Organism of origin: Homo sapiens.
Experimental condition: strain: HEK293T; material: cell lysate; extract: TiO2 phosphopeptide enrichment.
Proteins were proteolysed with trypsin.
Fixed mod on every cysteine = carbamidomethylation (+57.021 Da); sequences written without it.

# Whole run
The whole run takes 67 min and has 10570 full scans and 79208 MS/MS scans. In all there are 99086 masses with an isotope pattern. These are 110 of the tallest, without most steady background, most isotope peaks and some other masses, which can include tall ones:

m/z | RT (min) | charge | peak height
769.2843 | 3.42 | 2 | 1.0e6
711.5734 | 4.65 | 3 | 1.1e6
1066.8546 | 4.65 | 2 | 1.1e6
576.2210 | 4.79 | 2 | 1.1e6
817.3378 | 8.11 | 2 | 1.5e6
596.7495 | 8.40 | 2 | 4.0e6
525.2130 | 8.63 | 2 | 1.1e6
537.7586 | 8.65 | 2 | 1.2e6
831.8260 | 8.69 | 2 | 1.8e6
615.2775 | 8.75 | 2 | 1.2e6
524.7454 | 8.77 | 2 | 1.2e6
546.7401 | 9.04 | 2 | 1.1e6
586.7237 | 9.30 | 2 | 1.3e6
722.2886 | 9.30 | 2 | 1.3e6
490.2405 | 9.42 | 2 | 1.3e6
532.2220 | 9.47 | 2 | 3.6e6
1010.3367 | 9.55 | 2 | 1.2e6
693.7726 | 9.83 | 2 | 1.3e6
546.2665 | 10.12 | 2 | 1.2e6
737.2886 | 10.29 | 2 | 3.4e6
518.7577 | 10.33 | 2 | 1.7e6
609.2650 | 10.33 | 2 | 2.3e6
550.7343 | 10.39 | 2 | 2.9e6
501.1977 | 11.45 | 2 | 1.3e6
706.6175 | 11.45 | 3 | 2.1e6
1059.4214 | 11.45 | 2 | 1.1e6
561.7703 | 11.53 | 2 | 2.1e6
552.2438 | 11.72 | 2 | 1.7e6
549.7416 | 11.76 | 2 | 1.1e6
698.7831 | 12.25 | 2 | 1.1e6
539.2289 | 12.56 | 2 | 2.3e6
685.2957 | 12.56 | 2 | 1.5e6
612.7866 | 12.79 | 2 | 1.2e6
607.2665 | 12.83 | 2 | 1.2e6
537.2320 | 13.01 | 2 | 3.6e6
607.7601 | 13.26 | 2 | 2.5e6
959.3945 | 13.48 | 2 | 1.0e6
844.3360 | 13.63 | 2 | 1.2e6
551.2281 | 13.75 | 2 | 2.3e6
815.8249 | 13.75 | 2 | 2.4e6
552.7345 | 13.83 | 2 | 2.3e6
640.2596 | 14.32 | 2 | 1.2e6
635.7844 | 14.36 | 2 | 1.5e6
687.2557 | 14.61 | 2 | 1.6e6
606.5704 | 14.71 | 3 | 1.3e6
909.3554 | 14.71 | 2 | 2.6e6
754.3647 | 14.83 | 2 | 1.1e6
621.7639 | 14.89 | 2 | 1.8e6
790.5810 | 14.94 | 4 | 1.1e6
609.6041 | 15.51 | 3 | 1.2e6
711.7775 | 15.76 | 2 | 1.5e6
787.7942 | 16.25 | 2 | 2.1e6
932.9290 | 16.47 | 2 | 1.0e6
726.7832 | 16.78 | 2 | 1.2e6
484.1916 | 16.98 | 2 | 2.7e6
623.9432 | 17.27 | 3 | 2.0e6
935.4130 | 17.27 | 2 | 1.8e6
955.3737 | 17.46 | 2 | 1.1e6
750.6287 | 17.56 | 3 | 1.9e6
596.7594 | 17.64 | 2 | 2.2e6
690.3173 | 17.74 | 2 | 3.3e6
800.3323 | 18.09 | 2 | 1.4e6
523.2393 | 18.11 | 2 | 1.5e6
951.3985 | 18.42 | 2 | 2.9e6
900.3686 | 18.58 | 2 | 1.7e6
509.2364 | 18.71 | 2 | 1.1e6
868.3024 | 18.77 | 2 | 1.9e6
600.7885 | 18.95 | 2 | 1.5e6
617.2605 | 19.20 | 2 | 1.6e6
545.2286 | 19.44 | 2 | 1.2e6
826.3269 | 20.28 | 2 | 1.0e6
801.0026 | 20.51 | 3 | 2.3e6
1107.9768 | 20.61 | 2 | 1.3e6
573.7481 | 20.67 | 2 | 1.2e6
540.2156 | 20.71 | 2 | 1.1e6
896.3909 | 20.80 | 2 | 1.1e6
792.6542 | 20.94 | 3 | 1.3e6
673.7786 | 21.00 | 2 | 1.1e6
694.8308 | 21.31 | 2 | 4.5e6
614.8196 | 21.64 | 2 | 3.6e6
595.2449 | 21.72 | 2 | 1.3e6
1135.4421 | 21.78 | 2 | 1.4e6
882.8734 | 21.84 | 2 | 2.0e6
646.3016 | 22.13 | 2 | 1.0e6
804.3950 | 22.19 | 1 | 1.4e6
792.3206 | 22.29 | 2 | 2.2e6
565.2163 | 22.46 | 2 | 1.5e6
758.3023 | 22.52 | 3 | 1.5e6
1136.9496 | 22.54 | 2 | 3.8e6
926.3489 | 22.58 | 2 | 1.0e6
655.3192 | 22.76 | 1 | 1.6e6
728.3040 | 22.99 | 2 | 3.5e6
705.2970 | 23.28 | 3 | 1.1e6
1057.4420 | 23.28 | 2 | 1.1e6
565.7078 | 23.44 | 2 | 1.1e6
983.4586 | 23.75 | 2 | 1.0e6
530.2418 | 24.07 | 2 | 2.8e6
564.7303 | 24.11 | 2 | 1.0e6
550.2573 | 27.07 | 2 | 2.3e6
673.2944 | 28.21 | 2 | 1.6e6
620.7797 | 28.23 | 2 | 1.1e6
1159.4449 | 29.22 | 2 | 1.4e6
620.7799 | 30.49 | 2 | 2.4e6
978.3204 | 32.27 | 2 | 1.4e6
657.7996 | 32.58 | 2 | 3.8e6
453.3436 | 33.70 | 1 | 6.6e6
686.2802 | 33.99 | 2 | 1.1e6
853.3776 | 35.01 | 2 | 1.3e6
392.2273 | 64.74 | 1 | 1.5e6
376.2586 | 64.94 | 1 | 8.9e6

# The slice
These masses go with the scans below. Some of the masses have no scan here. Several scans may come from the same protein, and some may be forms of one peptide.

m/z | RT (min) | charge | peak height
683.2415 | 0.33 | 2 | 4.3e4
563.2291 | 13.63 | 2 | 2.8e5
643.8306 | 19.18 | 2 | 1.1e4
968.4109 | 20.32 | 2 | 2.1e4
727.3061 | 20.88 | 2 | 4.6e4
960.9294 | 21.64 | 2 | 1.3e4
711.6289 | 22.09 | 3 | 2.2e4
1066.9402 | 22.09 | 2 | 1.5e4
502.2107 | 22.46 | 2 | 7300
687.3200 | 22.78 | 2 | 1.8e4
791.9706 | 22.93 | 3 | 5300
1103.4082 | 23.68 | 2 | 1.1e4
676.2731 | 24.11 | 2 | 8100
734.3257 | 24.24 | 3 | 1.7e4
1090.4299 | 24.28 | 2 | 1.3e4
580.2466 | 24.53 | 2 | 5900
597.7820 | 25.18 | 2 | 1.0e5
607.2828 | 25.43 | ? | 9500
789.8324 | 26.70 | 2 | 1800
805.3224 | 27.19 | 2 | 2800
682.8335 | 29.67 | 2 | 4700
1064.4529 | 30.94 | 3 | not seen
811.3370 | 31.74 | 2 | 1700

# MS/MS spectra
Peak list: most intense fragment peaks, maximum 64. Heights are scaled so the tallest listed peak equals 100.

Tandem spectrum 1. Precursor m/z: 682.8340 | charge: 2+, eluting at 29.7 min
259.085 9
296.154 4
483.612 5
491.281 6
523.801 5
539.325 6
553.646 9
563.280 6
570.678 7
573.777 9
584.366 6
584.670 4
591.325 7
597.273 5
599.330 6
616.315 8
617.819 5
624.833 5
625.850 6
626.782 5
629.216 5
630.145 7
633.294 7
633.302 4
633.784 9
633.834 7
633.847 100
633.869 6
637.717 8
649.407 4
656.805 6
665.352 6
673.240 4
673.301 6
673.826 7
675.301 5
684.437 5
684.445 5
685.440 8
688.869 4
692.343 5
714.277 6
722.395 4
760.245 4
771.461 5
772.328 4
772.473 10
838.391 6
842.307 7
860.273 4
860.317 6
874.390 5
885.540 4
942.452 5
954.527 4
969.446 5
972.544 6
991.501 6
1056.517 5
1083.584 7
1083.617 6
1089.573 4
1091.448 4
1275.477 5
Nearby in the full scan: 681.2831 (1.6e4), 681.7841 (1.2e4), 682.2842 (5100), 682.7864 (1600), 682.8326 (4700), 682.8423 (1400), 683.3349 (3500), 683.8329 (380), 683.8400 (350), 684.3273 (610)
Best candidate: S(+79.97)PQSNSPVLLSR
Reliability: 90%
Peak annotations: 599.330 is y11^2, 633.847 is prec-H3PO4^2, 673.826 is prec-H2O^2, 684.437 is y6, 771.461 is y7, 860.317 is b8-NH3, 954.527 is y9-H2O, 972.544 is y9, 1083.584 is y10-NH3

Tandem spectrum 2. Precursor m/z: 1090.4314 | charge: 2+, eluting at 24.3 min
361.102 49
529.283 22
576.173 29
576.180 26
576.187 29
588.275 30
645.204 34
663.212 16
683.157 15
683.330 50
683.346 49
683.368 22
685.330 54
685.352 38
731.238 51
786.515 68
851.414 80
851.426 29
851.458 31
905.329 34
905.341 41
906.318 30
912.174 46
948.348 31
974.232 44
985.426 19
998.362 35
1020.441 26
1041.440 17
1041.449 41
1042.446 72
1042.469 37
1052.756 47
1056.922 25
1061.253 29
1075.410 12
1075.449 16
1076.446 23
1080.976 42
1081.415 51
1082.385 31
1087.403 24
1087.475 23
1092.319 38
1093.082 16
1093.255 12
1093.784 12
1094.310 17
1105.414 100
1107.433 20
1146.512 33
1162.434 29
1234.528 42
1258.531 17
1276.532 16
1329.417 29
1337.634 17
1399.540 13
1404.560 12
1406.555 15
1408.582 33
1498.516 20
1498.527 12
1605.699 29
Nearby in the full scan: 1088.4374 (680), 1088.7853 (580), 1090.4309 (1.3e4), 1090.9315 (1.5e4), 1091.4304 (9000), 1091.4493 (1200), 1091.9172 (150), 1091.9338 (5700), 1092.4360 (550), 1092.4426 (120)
Best candidate: SEDEDSLEEAGS(+79.97)PAPGPCPR
Reliability: 90%
Peak annotations: 576.180 is b5, 645.204 is b6-H2O, 663.212 is b6, 683.330 is y6, 851.414 is y8, 905.341 is b8, 1041.440 is prec-H3PO4^2, 1075.449 is y10, 1081.415 is prec-H2O^2, 1087.403 is b10-H2O, 1105.414 is b10, 1162.434 is b11, 1329.417 is b12, 1399.540 is b14-H3PO4, 1404.560 is y13

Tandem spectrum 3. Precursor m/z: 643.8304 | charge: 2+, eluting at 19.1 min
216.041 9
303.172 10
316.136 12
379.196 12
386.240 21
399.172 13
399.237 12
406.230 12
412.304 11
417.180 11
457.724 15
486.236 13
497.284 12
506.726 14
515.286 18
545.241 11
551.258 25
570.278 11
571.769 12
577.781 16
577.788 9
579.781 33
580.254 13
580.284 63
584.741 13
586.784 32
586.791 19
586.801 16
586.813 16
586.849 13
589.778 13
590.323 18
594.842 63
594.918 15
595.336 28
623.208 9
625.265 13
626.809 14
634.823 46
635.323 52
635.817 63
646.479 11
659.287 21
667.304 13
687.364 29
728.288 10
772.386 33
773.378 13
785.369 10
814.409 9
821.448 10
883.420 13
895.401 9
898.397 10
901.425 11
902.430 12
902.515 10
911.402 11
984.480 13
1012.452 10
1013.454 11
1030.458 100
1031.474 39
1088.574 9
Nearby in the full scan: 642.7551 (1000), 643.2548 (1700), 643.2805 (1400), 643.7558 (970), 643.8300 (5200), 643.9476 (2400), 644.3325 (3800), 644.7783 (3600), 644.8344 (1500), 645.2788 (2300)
Best candidate: KKEELY(+79.97)LQR
Reliability: 99%
Peak annotations: 216.041 is immonium Y(ph), 303.172 is y2, 386.240 is b3, 399.237 is y3-NH3, 506.726 is y7-H2O^2, 515.286 is b4, 579.781 is y8^2, 594.842 is prec-H3PO4^2, 634.823 is prec-H2O^2, 635.323 is prec-NH3^2, 659.287 is y4, 772.386 is y5, 883.420 is y6-H2O, 901.425 is y6, 902.430 is y6 isotope, 984.480 is b7, 1012.452 is y7-H2O, 1013.454 is y7-NH3, 1030.458 is y7

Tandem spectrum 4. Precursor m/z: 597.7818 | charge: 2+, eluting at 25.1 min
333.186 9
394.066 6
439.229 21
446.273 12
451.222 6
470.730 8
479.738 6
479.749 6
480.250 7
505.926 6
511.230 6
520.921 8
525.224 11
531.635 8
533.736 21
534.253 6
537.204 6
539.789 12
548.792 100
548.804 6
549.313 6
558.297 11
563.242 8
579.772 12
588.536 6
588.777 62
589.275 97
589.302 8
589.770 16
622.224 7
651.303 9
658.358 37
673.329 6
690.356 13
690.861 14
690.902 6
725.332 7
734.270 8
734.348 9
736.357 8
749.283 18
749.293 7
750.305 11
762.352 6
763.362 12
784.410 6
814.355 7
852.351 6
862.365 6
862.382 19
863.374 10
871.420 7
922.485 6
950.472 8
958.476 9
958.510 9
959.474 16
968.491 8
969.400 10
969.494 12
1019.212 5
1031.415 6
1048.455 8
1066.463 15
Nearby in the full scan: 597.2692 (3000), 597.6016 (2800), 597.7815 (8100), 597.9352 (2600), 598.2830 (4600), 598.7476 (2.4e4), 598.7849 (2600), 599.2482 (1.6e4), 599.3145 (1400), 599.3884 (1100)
Best candidate: KPSGS(+79.97)PDLWK
Reliability: 75%
Competing matches: KPS(+79.97)GSPDLWK 25%
Localization is not certain.
Peak annotations (best match): 333.186 is y2, 439.229 is b5-H3PO4, 446.273 is y3, 525.224 is y9-NH3^2, 533.736 is y9^2, 537.204 is b5, 548.792 is prec-H3PO4^2, 588.777 is prec-H2O^2, 589.275 is prec-NH3^2, 651.303 is b7-H3PO4, 658.358 is y5, 749.283 is b7, 784.410 is y7-H3PO4, 862.365 is b8, 871.420 is y8-H3PO4, 950.472 is b9-H3PO4, 968.491 is y9-H3PO4, 969.400 is y8, 1031.415 is b9-NH3, 1048.455 is b9, 1066.463 is y9

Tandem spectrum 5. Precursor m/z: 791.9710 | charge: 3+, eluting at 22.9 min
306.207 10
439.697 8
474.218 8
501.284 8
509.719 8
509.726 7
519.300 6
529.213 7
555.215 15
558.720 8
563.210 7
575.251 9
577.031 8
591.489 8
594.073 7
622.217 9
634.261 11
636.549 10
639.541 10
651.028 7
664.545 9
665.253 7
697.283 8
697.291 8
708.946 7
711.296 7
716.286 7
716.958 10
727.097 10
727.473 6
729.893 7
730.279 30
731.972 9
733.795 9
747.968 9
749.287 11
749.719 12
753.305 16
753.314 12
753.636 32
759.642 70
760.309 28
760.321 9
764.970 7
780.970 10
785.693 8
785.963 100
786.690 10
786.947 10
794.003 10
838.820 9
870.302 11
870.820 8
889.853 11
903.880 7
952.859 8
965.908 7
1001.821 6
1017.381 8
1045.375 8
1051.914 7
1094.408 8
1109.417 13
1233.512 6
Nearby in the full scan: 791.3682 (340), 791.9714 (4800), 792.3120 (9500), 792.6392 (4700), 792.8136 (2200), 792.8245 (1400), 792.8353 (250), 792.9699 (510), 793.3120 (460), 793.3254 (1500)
Best candidate: EGPGEEHFEDMAS(+79.97)DEDM(+15.99)KPK
Reliability: 99%
Peak annotations: 439.697 is y7^2, 474.218 is y8-H3PO4^2, 501.284 is y4-H2O, 509.726 is y9-H3PO4^2, 519.300 is y4, 555.215 is b10-H2O^2, 558.720 is y9^2, 575.251 is y10-H3PO4^2, 665.253 is b12^2, 697.283 is y12-H3PO4^2, 697.291 is internal PGEEHF, 785.963 is prec-H2O^3, 903.880 is y15-H3PO4^2, 952.859 is y15^2, 1001.821 is b17^2, 1017.381 is y16^2, 1045.375 is y8, 1094.408 is y18^2, 1109.417 is b10-H2O

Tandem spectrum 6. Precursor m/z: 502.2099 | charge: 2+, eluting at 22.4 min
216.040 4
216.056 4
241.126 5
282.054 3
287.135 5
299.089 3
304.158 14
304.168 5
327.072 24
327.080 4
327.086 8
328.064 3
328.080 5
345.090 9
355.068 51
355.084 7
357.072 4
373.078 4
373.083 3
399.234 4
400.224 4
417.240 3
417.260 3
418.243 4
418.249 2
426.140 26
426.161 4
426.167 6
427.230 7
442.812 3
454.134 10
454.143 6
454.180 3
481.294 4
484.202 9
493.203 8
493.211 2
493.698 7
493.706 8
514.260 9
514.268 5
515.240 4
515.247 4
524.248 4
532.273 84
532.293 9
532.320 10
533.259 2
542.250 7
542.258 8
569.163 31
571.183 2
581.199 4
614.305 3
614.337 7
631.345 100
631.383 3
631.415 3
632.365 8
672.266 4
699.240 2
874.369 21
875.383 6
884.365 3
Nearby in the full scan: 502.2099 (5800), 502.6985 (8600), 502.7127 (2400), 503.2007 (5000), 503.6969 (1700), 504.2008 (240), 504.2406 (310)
Best candidate: EY(+79.97)VDLER
Reliability: 99%
Peak annotations: 216.040 is immonium Y(ph), 287.135 is y2-NH3, 304.158 is y2, 345.090 is a2, 355.068 is b2-H2O, 373.078 is b2, 399.234 is y3-H2O, 400.224 is y3-NH3, 417.240 is y3, 454.134 is b3-H2O, 493.203 is prec-H2O^2, 493.698 is prec-NH3^2, 493.706 is prec-H2O^2 isotope, 514.260 is y4-H2O, 515.247 is y4-NH3, 532.273 is y4, 569.163 is b4-H2O, 614.305 is y5-NH3, 631.345 is y5, 874.369 is y6

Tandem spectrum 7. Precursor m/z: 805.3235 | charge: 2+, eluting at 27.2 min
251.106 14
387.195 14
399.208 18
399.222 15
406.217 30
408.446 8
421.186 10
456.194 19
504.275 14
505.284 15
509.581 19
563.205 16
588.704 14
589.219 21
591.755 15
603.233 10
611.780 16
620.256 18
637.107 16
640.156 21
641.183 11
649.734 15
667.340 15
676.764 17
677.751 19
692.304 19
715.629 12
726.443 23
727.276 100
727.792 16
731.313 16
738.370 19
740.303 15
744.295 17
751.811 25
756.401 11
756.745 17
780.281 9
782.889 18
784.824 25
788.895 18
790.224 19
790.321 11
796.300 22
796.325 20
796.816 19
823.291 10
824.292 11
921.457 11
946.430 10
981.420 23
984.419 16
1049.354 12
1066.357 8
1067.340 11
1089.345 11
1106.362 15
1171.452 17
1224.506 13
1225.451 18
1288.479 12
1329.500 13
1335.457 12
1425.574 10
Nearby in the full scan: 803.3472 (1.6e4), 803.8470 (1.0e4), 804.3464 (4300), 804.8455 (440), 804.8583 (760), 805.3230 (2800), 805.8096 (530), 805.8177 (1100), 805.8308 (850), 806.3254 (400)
Best candidate: GVTQY(+79.97)Y(+79.97)AYVTER
Reliability: 85%
Competing matches: GVT(+79.97)QYY(+79.97)AYVTER 10%
Localization is not certain.
Peak annotations (best match): 387.195 is y3-H2O, 504.275 is y4, 667.340 is y5, 676.764 is y9^2, 727.276 is y10^2, 738.370 is y6, 796.325 is prec-H2O^2, 796.816 is prec-NH3^2, 981.420 is y7, 1089.345 is b8-NH3, 1106.362 is b8, 1288.479 is b10-H2O, 1335.457 is y9-NH3

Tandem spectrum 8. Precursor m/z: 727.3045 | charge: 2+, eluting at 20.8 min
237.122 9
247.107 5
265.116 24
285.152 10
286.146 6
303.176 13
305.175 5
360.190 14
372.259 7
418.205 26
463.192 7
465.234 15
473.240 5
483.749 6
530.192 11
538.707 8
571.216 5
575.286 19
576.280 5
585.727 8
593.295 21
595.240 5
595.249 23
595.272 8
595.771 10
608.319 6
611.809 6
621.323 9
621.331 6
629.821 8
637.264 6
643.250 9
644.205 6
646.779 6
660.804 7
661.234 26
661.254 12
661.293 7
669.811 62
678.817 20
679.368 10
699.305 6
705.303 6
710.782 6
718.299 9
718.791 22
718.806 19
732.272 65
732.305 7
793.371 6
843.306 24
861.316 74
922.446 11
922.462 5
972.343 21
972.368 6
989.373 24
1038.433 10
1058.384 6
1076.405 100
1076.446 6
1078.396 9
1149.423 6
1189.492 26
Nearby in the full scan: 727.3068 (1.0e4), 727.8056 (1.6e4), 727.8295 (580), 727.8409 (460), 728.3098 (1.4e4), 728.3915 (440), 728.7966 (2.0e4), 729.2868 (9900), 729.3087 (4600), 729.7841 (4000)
Best candidate: YTISQEAY(+79.97)DQR
Reliability: 99%
Peak annotations: 237.122 is a2, 247.107 is b2-H2O, 265.116 is b2, 303.176 is y2, 360.190 is b3-H2O, 418.205 is y3, 465.234 is b4, 530.192 is y8-NH3^2, 538.707 is y8^2, 575.286 is b5-H2O, 593.295 is b5, 595.249 is y9^2, 637.264 is y10-NH3^2, 644.205 is y4-NH3, 661.234 is y4, 705.303 is b6-NH3, 718.299 is prec-H2O^2, 718.791 is prec-NH3^2, 732.272 is y5, 793.371 is b7, 843.306 is y6-H2O, 861.316 is y6, 972.343 is y7-NH3, 989.373 is y7, 1058.384 is y8-H2O, 1076.405 is y8, 1189.492 is y9

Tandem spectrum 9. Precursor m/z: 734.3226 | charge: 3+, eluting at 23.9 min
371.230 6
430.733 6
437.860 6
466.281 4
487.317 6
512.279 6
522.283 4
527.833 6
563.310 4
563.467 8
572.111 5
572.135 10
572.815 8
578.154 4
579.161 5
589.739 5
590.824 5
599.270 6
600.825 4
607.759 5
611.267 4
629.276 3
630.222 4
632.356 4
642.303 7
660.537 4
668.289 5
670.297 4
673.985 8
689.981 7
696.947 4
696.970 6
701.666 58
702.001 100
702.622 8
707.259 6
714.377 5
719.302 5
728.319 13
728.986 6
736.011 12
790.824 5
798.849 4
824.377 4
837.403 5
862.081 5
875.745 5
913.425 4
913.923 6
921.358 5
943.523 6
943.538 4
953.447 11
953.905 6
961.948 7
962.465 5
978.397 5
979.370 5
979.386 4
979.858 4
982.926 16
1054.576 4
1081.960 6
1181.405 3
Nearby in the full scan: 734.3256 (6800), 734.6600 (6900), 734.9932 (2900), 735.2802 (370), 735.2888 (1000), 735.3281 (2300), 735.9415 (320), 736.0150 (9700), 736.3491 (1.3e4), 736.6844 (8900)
Best candidate: T(+79.97)PPPRPSPLEAGSDGCEEPK
Reliability: 90%
Peak annotations: 563.310 is b11-H3PO4^2, 589.739 is y11^2, 611.267 is b5-H2O, 629.276 is b5, 673.985 is y19^3, 701.666 is prec-H3PO4^3, 702.001 is prec-H3PO4^3 isotope, 719.302 is y6, 728.319 is prec-H2O^3, 913.425 is y17^2, 913.923 is y17^2 isotope, 921.358 is y8, 953.447 is y18-NH3^2, 961.948 is y18^2, 978.397 is y9, 979.386 is b18^2, 1054.576 is b10-H3PO4

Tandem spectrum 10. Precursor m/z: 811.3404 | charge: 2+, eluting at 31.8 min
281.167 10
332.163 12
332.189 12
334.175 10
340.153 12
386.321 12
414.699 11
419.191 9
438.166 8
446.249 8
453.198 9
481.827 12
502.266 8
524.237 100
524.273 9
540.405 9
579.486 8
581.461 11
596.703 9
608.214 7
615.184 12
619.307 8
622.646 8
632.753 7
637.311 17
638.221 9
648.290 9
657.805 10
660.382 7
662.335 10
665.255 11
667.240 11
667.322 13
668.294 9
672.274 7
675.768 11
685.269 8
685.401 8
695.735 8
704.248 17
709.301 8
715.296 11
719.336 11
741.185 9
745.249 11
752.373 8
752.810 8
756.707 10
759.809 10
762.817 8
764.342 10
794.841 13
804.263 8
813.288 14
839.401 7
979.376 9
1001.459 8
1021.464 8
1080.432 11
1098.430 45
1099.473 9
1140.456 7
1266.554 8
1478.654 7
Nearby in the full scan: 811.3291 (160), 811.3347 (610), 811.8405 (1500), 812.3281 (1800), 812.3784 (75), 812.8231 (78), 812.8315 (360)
Best candidate: KQSES(+79.97)EDTLPSFSS
Reliability: 45%
Competing matches: KQS(+79.97)ESEDTLPSFSS 30%; KQSESEDT(+79.97)LPSFSS 10%
Localization is not certain.
Peak annotations (best match): 340.153 is y3, 419.191 is internal PSFS, 524.237 is y5, 619.307 is y6-H2O, 632.753 is b11-H2O^2, 637.311 is y6, 715.296 is b12^2, 1080.432 is b9-H2O, 1098.430 is b9

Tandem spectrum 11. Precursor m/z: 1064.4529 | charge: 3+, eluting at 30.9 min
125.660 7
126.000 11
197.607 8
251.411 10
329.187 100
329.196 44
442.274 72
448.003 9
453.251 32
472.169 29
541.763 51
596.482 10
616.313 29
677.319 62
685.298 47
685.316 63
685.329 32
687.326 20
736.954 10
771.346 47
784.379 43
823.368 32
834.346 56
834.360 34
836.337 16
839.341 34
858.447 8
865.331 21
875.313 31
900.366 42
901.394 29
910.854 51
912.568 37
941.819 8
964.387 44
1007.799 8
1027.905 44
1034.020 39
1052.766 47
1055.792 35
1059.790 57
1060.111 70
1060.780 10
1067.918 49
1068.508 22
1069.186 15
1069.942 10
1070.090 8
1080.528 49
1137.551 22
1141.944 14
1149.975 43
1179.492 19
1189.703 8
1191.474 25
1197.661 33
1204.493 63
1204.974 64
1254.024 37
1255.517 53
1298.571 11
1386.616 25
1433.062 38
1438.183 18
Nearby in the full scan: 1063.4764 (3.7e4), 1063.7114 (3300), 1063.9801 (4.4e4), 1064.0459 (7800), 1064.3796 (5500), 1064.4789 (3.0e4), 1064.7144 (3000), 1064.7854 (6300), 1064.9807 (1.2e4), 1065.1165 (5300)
Best candidate: RTCETGEPMEAESGDTSSEGPAQVY(+79.97)LPGR
Reliability: 90%
Peak annotations: 329.196 is y3, 442.274 is y4, 677.319 is y12^2, 685.316 is y5, 771.346 is y14^2, 784.379 is y6, 834.346 is b7, 910.854 is b17-H2O^2, 1027.905 is b19^2, 1080.528 is y9, 1137.551 is y10, 1179.492 is y22^2, 1191.474 is b10, 1204.493 is b23^2, 1254.024 is b24^2

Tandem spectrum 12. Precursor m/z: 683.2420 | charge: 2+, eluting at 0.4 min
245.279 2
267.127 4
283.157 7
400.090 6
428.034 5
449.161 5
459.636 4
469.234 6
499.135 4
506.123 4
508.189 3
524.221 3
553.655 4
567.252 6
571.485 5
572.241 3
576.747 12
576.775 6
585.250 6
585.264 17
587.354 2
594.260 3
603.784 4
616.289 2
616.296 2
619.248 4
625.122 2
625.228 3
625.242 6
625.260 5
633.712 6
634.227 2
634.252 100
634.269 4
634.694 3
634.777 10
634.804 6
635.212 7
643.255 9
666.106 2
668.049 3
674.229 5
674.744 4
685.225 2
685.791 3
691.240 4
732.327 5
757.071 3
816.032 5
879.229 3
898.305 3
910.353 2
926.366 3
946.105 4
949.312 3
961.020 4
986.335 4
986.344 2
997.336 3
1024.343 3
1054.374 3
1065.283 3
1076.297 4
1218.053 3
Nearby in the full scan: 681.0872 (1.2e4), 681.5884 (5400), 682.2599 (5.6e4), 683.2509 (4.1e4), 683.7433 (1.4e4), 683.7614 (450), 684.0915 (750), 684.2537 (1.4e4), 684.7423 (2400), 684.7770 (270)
Best candidate: RGS(+79.97)SS(+79.97)DEEGGPK
Reliability: 55%
Competing matches: RGS(+79.97)S(+79.97)SDEEGGPK 20%; RGSS(+79.97)S(+79.97)DEEGGPK 20%
Localization is not certain.
Peak annotations (best match): 469.234 is y5-H2O, 616.296 is y6, 634.252 is prec-H3PO4^2, 674.229 is prec-H2O^2, 879.229 is b7, 898.305 is y8, 1024.343 is b10-H3PO4, 1054.374 is y10-H3PO4, 1065.283 is b9

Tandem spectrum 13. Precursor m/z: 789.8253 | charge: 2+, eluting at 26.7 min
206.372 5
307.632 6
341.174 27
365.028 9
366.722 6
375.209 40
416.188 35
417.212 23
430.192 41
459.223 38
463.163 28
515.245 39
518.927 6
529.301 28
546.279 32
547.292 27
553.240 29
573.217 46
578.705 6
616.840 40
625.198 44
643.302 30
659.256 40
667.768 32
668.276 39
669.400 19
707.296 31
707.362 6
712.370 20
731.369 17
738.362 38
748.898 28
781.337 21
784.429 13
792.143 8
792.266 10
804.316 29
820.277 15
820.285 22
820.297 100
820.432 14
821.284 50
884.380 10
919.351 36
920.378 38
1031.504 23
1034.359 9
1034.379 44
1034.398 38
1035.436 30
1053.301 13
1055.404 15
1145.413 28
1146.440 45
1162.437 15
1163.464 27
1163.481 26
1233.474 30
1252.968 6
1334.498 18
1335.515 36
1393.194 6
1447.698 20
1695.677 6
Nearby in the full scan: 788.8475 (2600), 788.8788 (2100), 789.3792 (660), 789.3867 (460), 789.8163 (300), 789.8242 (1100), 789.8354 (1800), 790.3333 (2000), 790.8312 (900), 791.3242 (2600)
Best candidate: MLTAQDVSY(+79.97)DEAR
Reliability: 90%
Peak annotations: 417.212 is b4, 659.256 is y11-NH3^2, 667.768 is y11^2, 668.276 is y11^2 isotope, 820.285 is y6, 919.351 is y7, 1034.379 is y8, 1145.413 is y9-NH3, 1162.437 is y9, 1233.474 is y10

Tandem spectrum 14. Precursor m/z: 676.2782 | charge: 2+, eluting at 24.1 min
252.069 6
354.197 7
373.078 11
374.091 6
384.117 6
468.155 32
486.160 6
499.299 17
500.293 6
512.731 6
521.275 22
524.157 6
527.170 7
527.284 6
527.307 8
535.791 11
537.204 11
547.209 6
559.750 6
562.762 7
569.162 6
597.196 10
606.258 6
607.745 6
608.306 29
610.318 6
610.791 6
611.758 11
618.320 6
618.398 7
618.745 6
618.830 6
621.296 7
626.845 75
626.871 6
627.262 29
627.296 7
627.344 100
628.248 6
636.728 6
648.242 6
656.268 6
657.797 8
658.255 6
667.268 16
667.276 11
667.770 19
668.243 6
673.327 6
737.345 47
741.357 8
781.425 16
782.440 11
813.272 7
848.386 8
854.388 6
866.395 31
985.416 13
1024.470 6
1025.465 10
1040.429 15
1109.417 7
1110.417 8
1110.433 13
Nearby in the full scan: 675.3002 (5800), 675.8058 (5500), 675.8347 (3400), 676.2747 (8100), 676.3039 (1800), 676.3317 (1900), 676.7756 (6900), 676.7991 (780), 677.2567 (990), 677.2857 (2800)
Best candidate: EIY(+79.97)EESSTWK
Reliability: 99%
Peak annotations: 468.155 is b3-H2O, 486.160 is b3, 521.275 is y4, 597.196 is b4-H2O, 608.306 is y5, 611.758 is y9^2, 627.296 is prec-H3PO4^2, 667.268 is prec-H2O^2, 667.770 is prec-NH3^2, 737.345 is y6, 813.272 is b6-H2O, 848.386 is y7-H2O, 866.395 is y7, 1109.417 is y8, 1110.417 is y8 isotope

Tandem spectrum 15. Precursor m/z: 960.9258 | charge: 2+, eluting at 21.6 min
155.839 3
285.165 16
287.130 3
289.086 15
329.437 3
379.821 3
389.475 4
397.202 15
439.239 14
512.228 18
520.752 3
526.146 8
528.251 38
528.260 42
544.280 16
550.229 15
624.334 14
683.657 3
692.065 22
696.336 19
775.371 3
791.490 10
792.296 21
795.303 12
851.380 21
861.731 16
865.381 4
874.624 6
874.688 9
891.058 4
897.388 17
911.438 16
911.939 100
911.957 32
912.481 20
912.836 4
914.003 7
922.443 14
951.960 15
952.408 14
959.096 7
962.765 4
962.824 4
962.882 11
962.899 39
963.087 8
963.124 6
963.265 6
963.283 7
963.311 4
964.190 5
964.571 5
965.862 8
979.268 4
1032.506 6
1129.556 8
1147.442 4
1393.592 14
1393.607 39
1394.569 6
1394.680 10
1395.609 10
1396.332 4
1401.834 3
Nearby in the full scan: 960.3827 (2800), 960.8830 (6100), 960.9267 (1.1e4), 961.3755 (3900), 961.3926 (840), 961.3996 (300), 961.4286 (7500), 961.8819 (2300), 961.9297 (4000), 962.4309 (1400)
Best candidate: RQQDPS(+79.97)PGSNLGGGDDLK
Reliability: 90%
Peak annotations: 285.165 is b2, 528.251 is b4, 792.296 is b6, 911.939 is prec-H3PO4^2, 952.408 is prec-NH3^2, 1032.506 is y11, 1129.556 is y12, 1147.442 is b10, 1393.592 is y14

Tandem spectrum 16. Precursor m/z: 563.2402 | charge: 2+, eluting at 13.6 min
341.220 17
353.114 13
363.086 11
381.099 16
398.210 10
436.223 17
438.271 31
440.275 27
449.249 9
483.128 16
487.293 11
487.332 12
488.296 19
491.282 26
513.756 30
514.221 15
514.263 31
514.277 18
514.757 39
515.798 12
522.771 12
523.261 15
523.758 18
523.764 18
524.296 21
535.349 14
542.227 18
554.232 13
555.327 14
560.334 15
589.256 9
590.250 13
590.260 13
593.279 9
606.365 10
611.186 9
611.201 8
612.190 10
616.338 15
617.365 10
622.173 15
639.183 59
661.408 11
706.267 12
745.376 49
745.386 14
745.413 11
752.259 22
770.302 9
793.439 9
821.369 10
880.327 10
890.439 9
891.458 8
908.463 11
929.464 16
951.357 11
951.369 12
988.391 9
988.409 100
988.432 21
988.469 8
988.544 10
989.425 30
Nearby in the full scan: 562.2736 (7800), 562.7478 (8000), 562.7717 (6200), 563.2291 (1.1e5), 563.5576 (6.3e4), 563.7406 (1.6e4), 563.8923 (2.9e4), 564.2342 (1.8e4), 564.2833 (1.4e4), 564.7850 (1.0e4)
Best candidate: HY(+79.97)EELQAR
Reliability: 99%
Peak annotations: 363.086 is b2-H2O, 381.099 is b2, 487.293 is y4, 554.232 is prec-H2O^2, 611.186 is a4, 616.338 is y5, 639.183 is b4, 745.386 is y6, 752.259 is b5, 880.327 is b6, 951.357 is b7, 988.409 is y7

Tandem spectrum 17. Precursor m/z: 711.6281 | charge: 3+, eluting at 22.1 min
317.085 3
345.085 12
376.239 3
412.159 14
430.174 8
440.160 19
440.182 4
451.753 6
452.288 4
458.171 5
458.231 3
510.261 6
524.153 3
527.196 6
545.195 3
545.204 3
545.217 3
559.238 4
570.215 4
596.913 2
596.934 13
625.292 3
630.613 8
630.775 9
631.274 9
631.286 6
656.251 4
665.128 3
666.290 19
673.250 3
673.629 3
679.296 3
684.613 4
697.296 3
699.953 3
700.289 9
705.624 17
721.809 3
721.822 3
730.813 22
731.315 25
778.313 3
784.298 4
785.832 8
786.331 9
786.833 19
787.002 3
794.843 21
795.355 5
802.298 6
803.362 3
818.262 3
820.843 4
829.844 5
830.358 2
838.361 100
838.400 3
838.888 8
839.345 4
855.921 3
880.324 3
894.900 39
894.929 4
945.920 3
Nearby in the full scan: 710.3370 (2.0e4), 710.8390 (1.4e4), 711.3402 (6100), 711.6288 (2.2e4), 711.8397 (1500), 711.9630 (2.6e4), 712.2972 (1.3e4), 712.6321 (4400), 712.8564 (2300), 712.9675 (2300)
Best candidate: Y(+79.97)TISQEAY(+79.97)DQRQDTVR
Reliability: 90%
Peak annotations: 317.085 is a2, 345.085 is b2, 430.174 is a3, 440.160 is b3-H2O, 458.171 is b3, 527.196 is b4-H2O, 545.204 is b4, 559.238 is y13^3, 596.934 is y14^3, 630.775 is y9^2, 631.274 is y9^2 isotope, 666.290 is y10^2, 673.250 is b5, 705.624 is prec-H2O^3, 721.809 is y11-H2O^2, 730.813 is y11^2, 731.315 is y11^2 isotope, 784.298 is b6-H2O, 785.832 is y12-H2O^2, 786.331 is y12-NH3^2, 794.843 is y12^2, 802.298 is b6, 829.844 is y13-NH3^2, 838.361 is y13^2, 894.900 is y14^2

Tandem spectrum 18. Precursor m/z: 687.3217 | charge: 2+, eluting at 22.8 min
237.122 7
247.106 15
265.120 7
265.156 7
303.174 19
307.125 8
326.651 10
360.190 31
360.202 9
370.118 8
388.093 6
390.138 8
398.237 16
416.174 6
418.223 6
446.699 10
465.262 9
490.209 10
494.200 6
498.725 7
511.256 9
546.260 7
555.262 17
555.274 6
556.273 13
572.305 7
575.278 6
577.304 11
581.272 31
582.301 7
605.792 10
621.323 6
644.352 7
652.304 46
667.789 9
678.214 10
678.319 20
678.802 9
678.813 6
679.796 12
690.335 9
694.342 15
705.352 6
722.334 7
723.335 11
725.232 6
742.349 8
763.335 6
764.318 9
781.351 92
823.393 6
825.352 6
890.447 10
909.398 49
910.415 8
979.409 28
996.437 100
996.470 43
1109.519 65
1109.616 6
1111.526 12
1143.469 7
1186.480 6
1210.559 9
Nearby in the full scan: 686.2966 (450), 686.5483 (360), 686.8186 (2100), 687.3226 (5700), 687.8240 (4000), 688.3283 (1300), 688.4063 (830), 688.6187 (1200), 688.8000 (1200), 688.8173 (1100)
Compared with scan 8, the neutral mass is about 79.97 Da lighter. Shared peaks include scan 8's b2 and y2. Shifted by that mass: scan 8's y4 to 581.272, y5 to 652.304, y6 to 781.351, y7 to 909.398, y8 to 996.437.
Best candidate: YTISQEAYDQR
Reliability: 99%
Peak annotations: 237.122 is a2, 247.106 is b2-H2O, 265.120 is b2, 303.174 is y2, 326.651 is y5^2, 360.190 is b3-H2O, 416.174 is internal SQEA, 446.699 is y7-NH3^2, 490.209 is y8-NH3^2, 498.725 is y8^2, 546.260 is y9-H2O^2, 555.262 is y9^2, 575.278 is b5-H2O, 581.272 is y4, 605.792 is y10^2, 652.304 is y5, 678.319 is prec-H2O^2, 678.802 is prec-NH3^2, 694.342 is a6, 722.334 is b6, 763.335 is y6-H2O, 764.318 is y6-NH3, 781.351 is y6, 909.398 is y7, 979.409 is y8-NH3, 996.437 is y8, 1109.519 is y9, 1210.559 is y10

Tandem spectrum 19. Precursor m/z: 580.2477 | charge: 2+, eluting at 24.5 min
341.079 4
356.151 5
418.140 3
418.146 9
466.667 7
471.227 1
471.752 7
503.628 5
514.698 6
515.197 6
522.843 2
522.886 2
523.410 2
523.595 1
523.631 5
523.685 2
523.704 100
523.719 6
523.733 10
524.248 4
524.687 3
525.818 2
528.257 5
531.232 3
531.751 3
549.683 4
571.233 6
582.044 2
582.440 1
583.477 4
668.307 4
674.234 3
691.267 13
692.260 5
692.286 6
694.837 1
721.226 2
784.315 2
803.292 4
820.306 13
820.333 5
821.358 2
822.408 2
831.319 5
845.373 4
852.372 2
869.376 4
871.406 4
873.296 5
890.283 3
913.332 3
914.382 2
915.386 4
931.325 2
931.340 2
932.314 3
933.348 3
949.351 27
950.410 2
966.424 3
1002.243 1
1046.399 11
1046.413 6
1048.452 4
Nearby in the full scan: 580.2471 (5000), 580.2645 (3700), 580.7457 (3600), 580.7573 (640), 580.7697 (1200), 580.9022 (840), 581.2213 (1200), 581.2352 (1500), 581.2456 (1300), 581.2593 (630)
Best candidate: LPEECIY(+79.97)R
Reliability: 99%
Peak annotations: 418.146 is y2, 466.667 is y6-NH3^2, 514.698 is y7-H2O^2, 515.197 is y7-H2O^2 isotope, 523.704 is y7^2, 531.232 is y3, 674.234 is y4-NH3, 691.267 is y4, 820.306 is y5, 931.340 is y6-H2O, 932.314 is y6-NH3, 949.351 is y6, 1046.399 is y7

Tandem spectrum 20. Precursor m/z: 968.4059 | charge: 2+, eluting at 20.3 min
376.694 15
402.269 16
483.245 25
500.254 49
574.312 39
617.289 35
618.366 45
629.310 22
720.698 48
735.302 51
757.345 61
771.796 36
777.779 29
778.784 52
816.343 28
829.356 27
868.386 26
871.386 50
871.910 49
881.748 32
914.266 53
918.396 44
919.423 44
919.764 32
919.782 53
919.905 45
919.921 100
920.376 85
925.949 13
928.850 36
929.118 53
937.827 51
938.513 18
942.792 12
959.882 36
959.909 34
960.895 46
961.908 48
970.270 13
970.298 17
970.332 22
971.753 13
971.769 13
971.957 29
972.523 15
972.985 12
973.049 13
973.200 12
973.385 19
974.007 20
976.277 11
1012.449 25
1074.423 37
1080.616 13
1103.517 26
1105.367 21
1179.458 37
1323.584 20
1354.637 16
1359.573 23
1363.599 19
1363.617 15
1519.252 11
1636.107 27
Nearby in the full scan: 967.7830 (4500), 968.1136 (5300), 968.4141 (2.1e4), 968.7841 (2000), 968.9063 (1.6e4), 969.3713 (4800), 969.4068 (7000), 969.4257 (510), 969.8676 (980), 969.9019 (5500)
Best candidate: RLDDQES(+79.97)PVY(+79.97)AAQQR
Reliability: 90%
Peak annotations: 500.254 is b4, 757.345 is b6, 816.343 is y6, 919.423 is prec-H3PO4^2, 959.882 is prec-NH3^2, 1012.449 is y8, 1179.458 is y9

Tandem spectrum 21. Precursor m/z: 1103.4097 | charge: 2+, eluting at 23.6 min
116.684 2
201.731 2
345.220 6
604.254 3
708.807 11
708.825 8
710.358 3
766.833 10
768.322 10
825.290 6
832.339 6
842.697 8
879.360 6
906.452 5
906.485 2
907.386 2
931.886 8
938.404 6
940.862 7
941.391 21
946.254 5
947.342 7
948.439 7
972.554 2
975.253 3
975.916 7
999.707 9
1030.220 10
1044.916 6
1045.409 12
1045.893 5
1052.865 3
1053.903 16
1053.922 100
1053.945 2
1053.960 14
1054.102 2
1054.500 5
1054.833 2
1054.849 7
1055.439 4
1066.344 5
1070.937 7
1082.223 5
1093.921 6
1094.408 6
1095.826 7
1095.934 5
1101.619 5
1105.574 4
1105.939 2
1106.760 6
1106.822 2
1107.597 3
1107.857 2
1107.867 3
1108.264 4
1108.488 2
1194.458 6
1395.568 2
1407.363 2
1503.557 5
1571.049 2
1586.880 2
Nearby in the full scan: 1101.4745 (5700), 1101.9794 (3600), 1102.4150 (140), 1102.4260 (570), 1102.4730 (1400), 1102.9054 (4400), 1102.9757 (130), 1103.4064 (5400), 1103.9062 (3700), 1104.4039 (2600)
Best candidate: no confident match

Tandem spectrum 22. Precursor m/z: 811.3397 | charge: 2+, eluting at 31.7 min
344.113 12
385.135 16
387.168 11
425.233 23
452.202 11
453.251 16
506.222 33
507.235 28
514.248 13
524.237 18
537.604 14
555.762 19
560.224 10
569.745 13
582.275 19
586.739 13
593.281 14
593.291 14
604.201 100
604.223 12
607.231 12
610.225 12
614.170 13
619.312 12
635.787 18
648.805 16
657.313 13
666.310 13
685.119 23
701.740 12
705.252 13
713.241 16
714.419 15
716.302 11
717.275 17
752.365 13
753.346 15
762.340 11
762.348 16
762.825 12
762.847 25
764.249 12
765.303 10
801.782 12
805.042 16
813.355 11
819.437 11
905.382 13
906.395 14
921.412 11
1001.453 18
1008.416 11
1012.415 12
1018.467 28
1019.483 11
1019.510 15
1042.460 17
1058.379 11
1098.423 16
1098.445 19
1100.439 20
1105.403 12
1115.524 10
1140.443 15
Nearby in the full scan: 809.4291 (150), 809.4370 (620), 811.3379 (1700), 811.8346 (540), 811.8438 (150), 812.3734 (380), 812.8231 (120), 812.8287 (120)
Best candidate: KQSESEDTLPS(+79.97)FSS
Reliability: 45%
Competing matches: KQSESEDTLPSFS(+79.97)S 30%; KQSESEDTLPSFSS(+79.97) 10%
Localization is not certain.
Peak annotations (best match): 506.222 is y5-H3PO4, 604.201 is y5, 619.312 is y6-H3PO4, 666.310 is b12-H3PO4^2, 717.275 is y6, 762.348 is prec-H3PO4^2, 762.847 is prec-H3PO4^2 isotope, 905.382 is b8, 1001.453 is b9-NH3, 1018.467 is b9, 1115.524 is b10

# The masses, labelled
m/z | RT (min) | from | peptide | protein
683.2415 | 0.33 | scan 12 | RGS(+79.97)SS(+79.97)DEEGGPK (site uncertain) | AKAP12
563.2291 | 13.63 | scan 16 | HY(+79.97)EELQAR | SPTBN2
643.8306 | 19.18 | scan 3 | KKEELY(+79.97)LQR | SMC4
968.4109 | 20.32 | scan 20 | RLDDQES(+79.97)PVY(+79.97)AAQQR | SIN3A
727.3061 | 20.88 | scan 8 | YTISQEAY(+79.97)DQR | TBCB
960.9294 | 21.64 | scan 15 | RQQDPS(+79.97)PGSNLGGGDDLK | CBFB
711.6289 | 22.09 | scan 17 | Y(+79.97)TISQEAY(+79.97)DQRQDTVR | TBCB
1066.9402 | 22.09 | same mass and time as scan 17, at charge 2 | Y(+79.97)TISQEAY(+79.97)DQRQDTVR | TBCB
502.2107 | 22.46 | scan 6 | EY(+79.97)VDLER | CBFB (or a close relative)
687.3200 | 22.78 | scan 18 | YTISQEAYDQR | TBCB
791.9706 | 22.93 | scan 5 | EGPGEEHFEDMAS(+79.97)DEDM(+15.99)KPK | ARID3A
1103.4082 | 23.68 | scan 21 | unassigned | -
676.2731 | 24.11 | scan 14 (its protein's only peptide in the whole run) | EIY(+79.97)EESSTWK | MOCS2 (rests on one peptide)
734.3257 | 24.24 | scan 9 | T(+79.97)PPPRPSPLEAGSDGCEEPK | SPINDOC
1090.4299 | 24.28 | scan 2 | SEDEDSLEEAGS(+79.97)PAPGPCPR | KLHDC4
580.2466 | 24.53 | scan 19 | LPEECIY(+79.97)R | MED13
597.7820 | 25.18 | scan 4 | KPSGS(+79.97)PDLWK (site uncertain) | CHAMP1
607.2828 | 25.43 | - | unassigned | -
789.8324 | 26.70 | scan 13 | MLTAQDVSY(+79.97)DEAR | SPTBN2
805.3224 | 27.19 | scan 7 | GVTQY(+79.97)Y(+79.97)AYVTER (site uncertain) | DDX6
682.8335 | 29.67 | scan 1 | S(+79.97)PQSNSPVLLSR | HMCES
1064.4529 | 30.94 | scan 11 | RTCETGEPMEAESGDTSSEGPAQVY(+79.97)LPGR | GRWD1
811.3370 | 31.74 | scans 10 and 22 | KQSES(+79.97)EDTLPSFSS (site uncertain) | PLEKHA3

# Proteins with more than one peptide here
- Scans 6 and 15: 2 peptides of Isoform 2 of Core-binding factor subunit beta (CBFB, Q13951-2). These scans cover residues 84-90 and 168-185 of its 187 residues. 1 of the peptides could also come from a close relative.
- Scans 8, 17 and 18: 2 peptides of Tubulin-folding cofactor B (TBCB, Q99426). These scans cover residues 107-122 of its 244 residues.
- Scans 13 and 16: 2 peptides of Spectrin beta chain, non-erythrocytic 2 (SPTBN2, O15020). These scans cover residues 833-840 and 1298-1310 of its 2390 residues.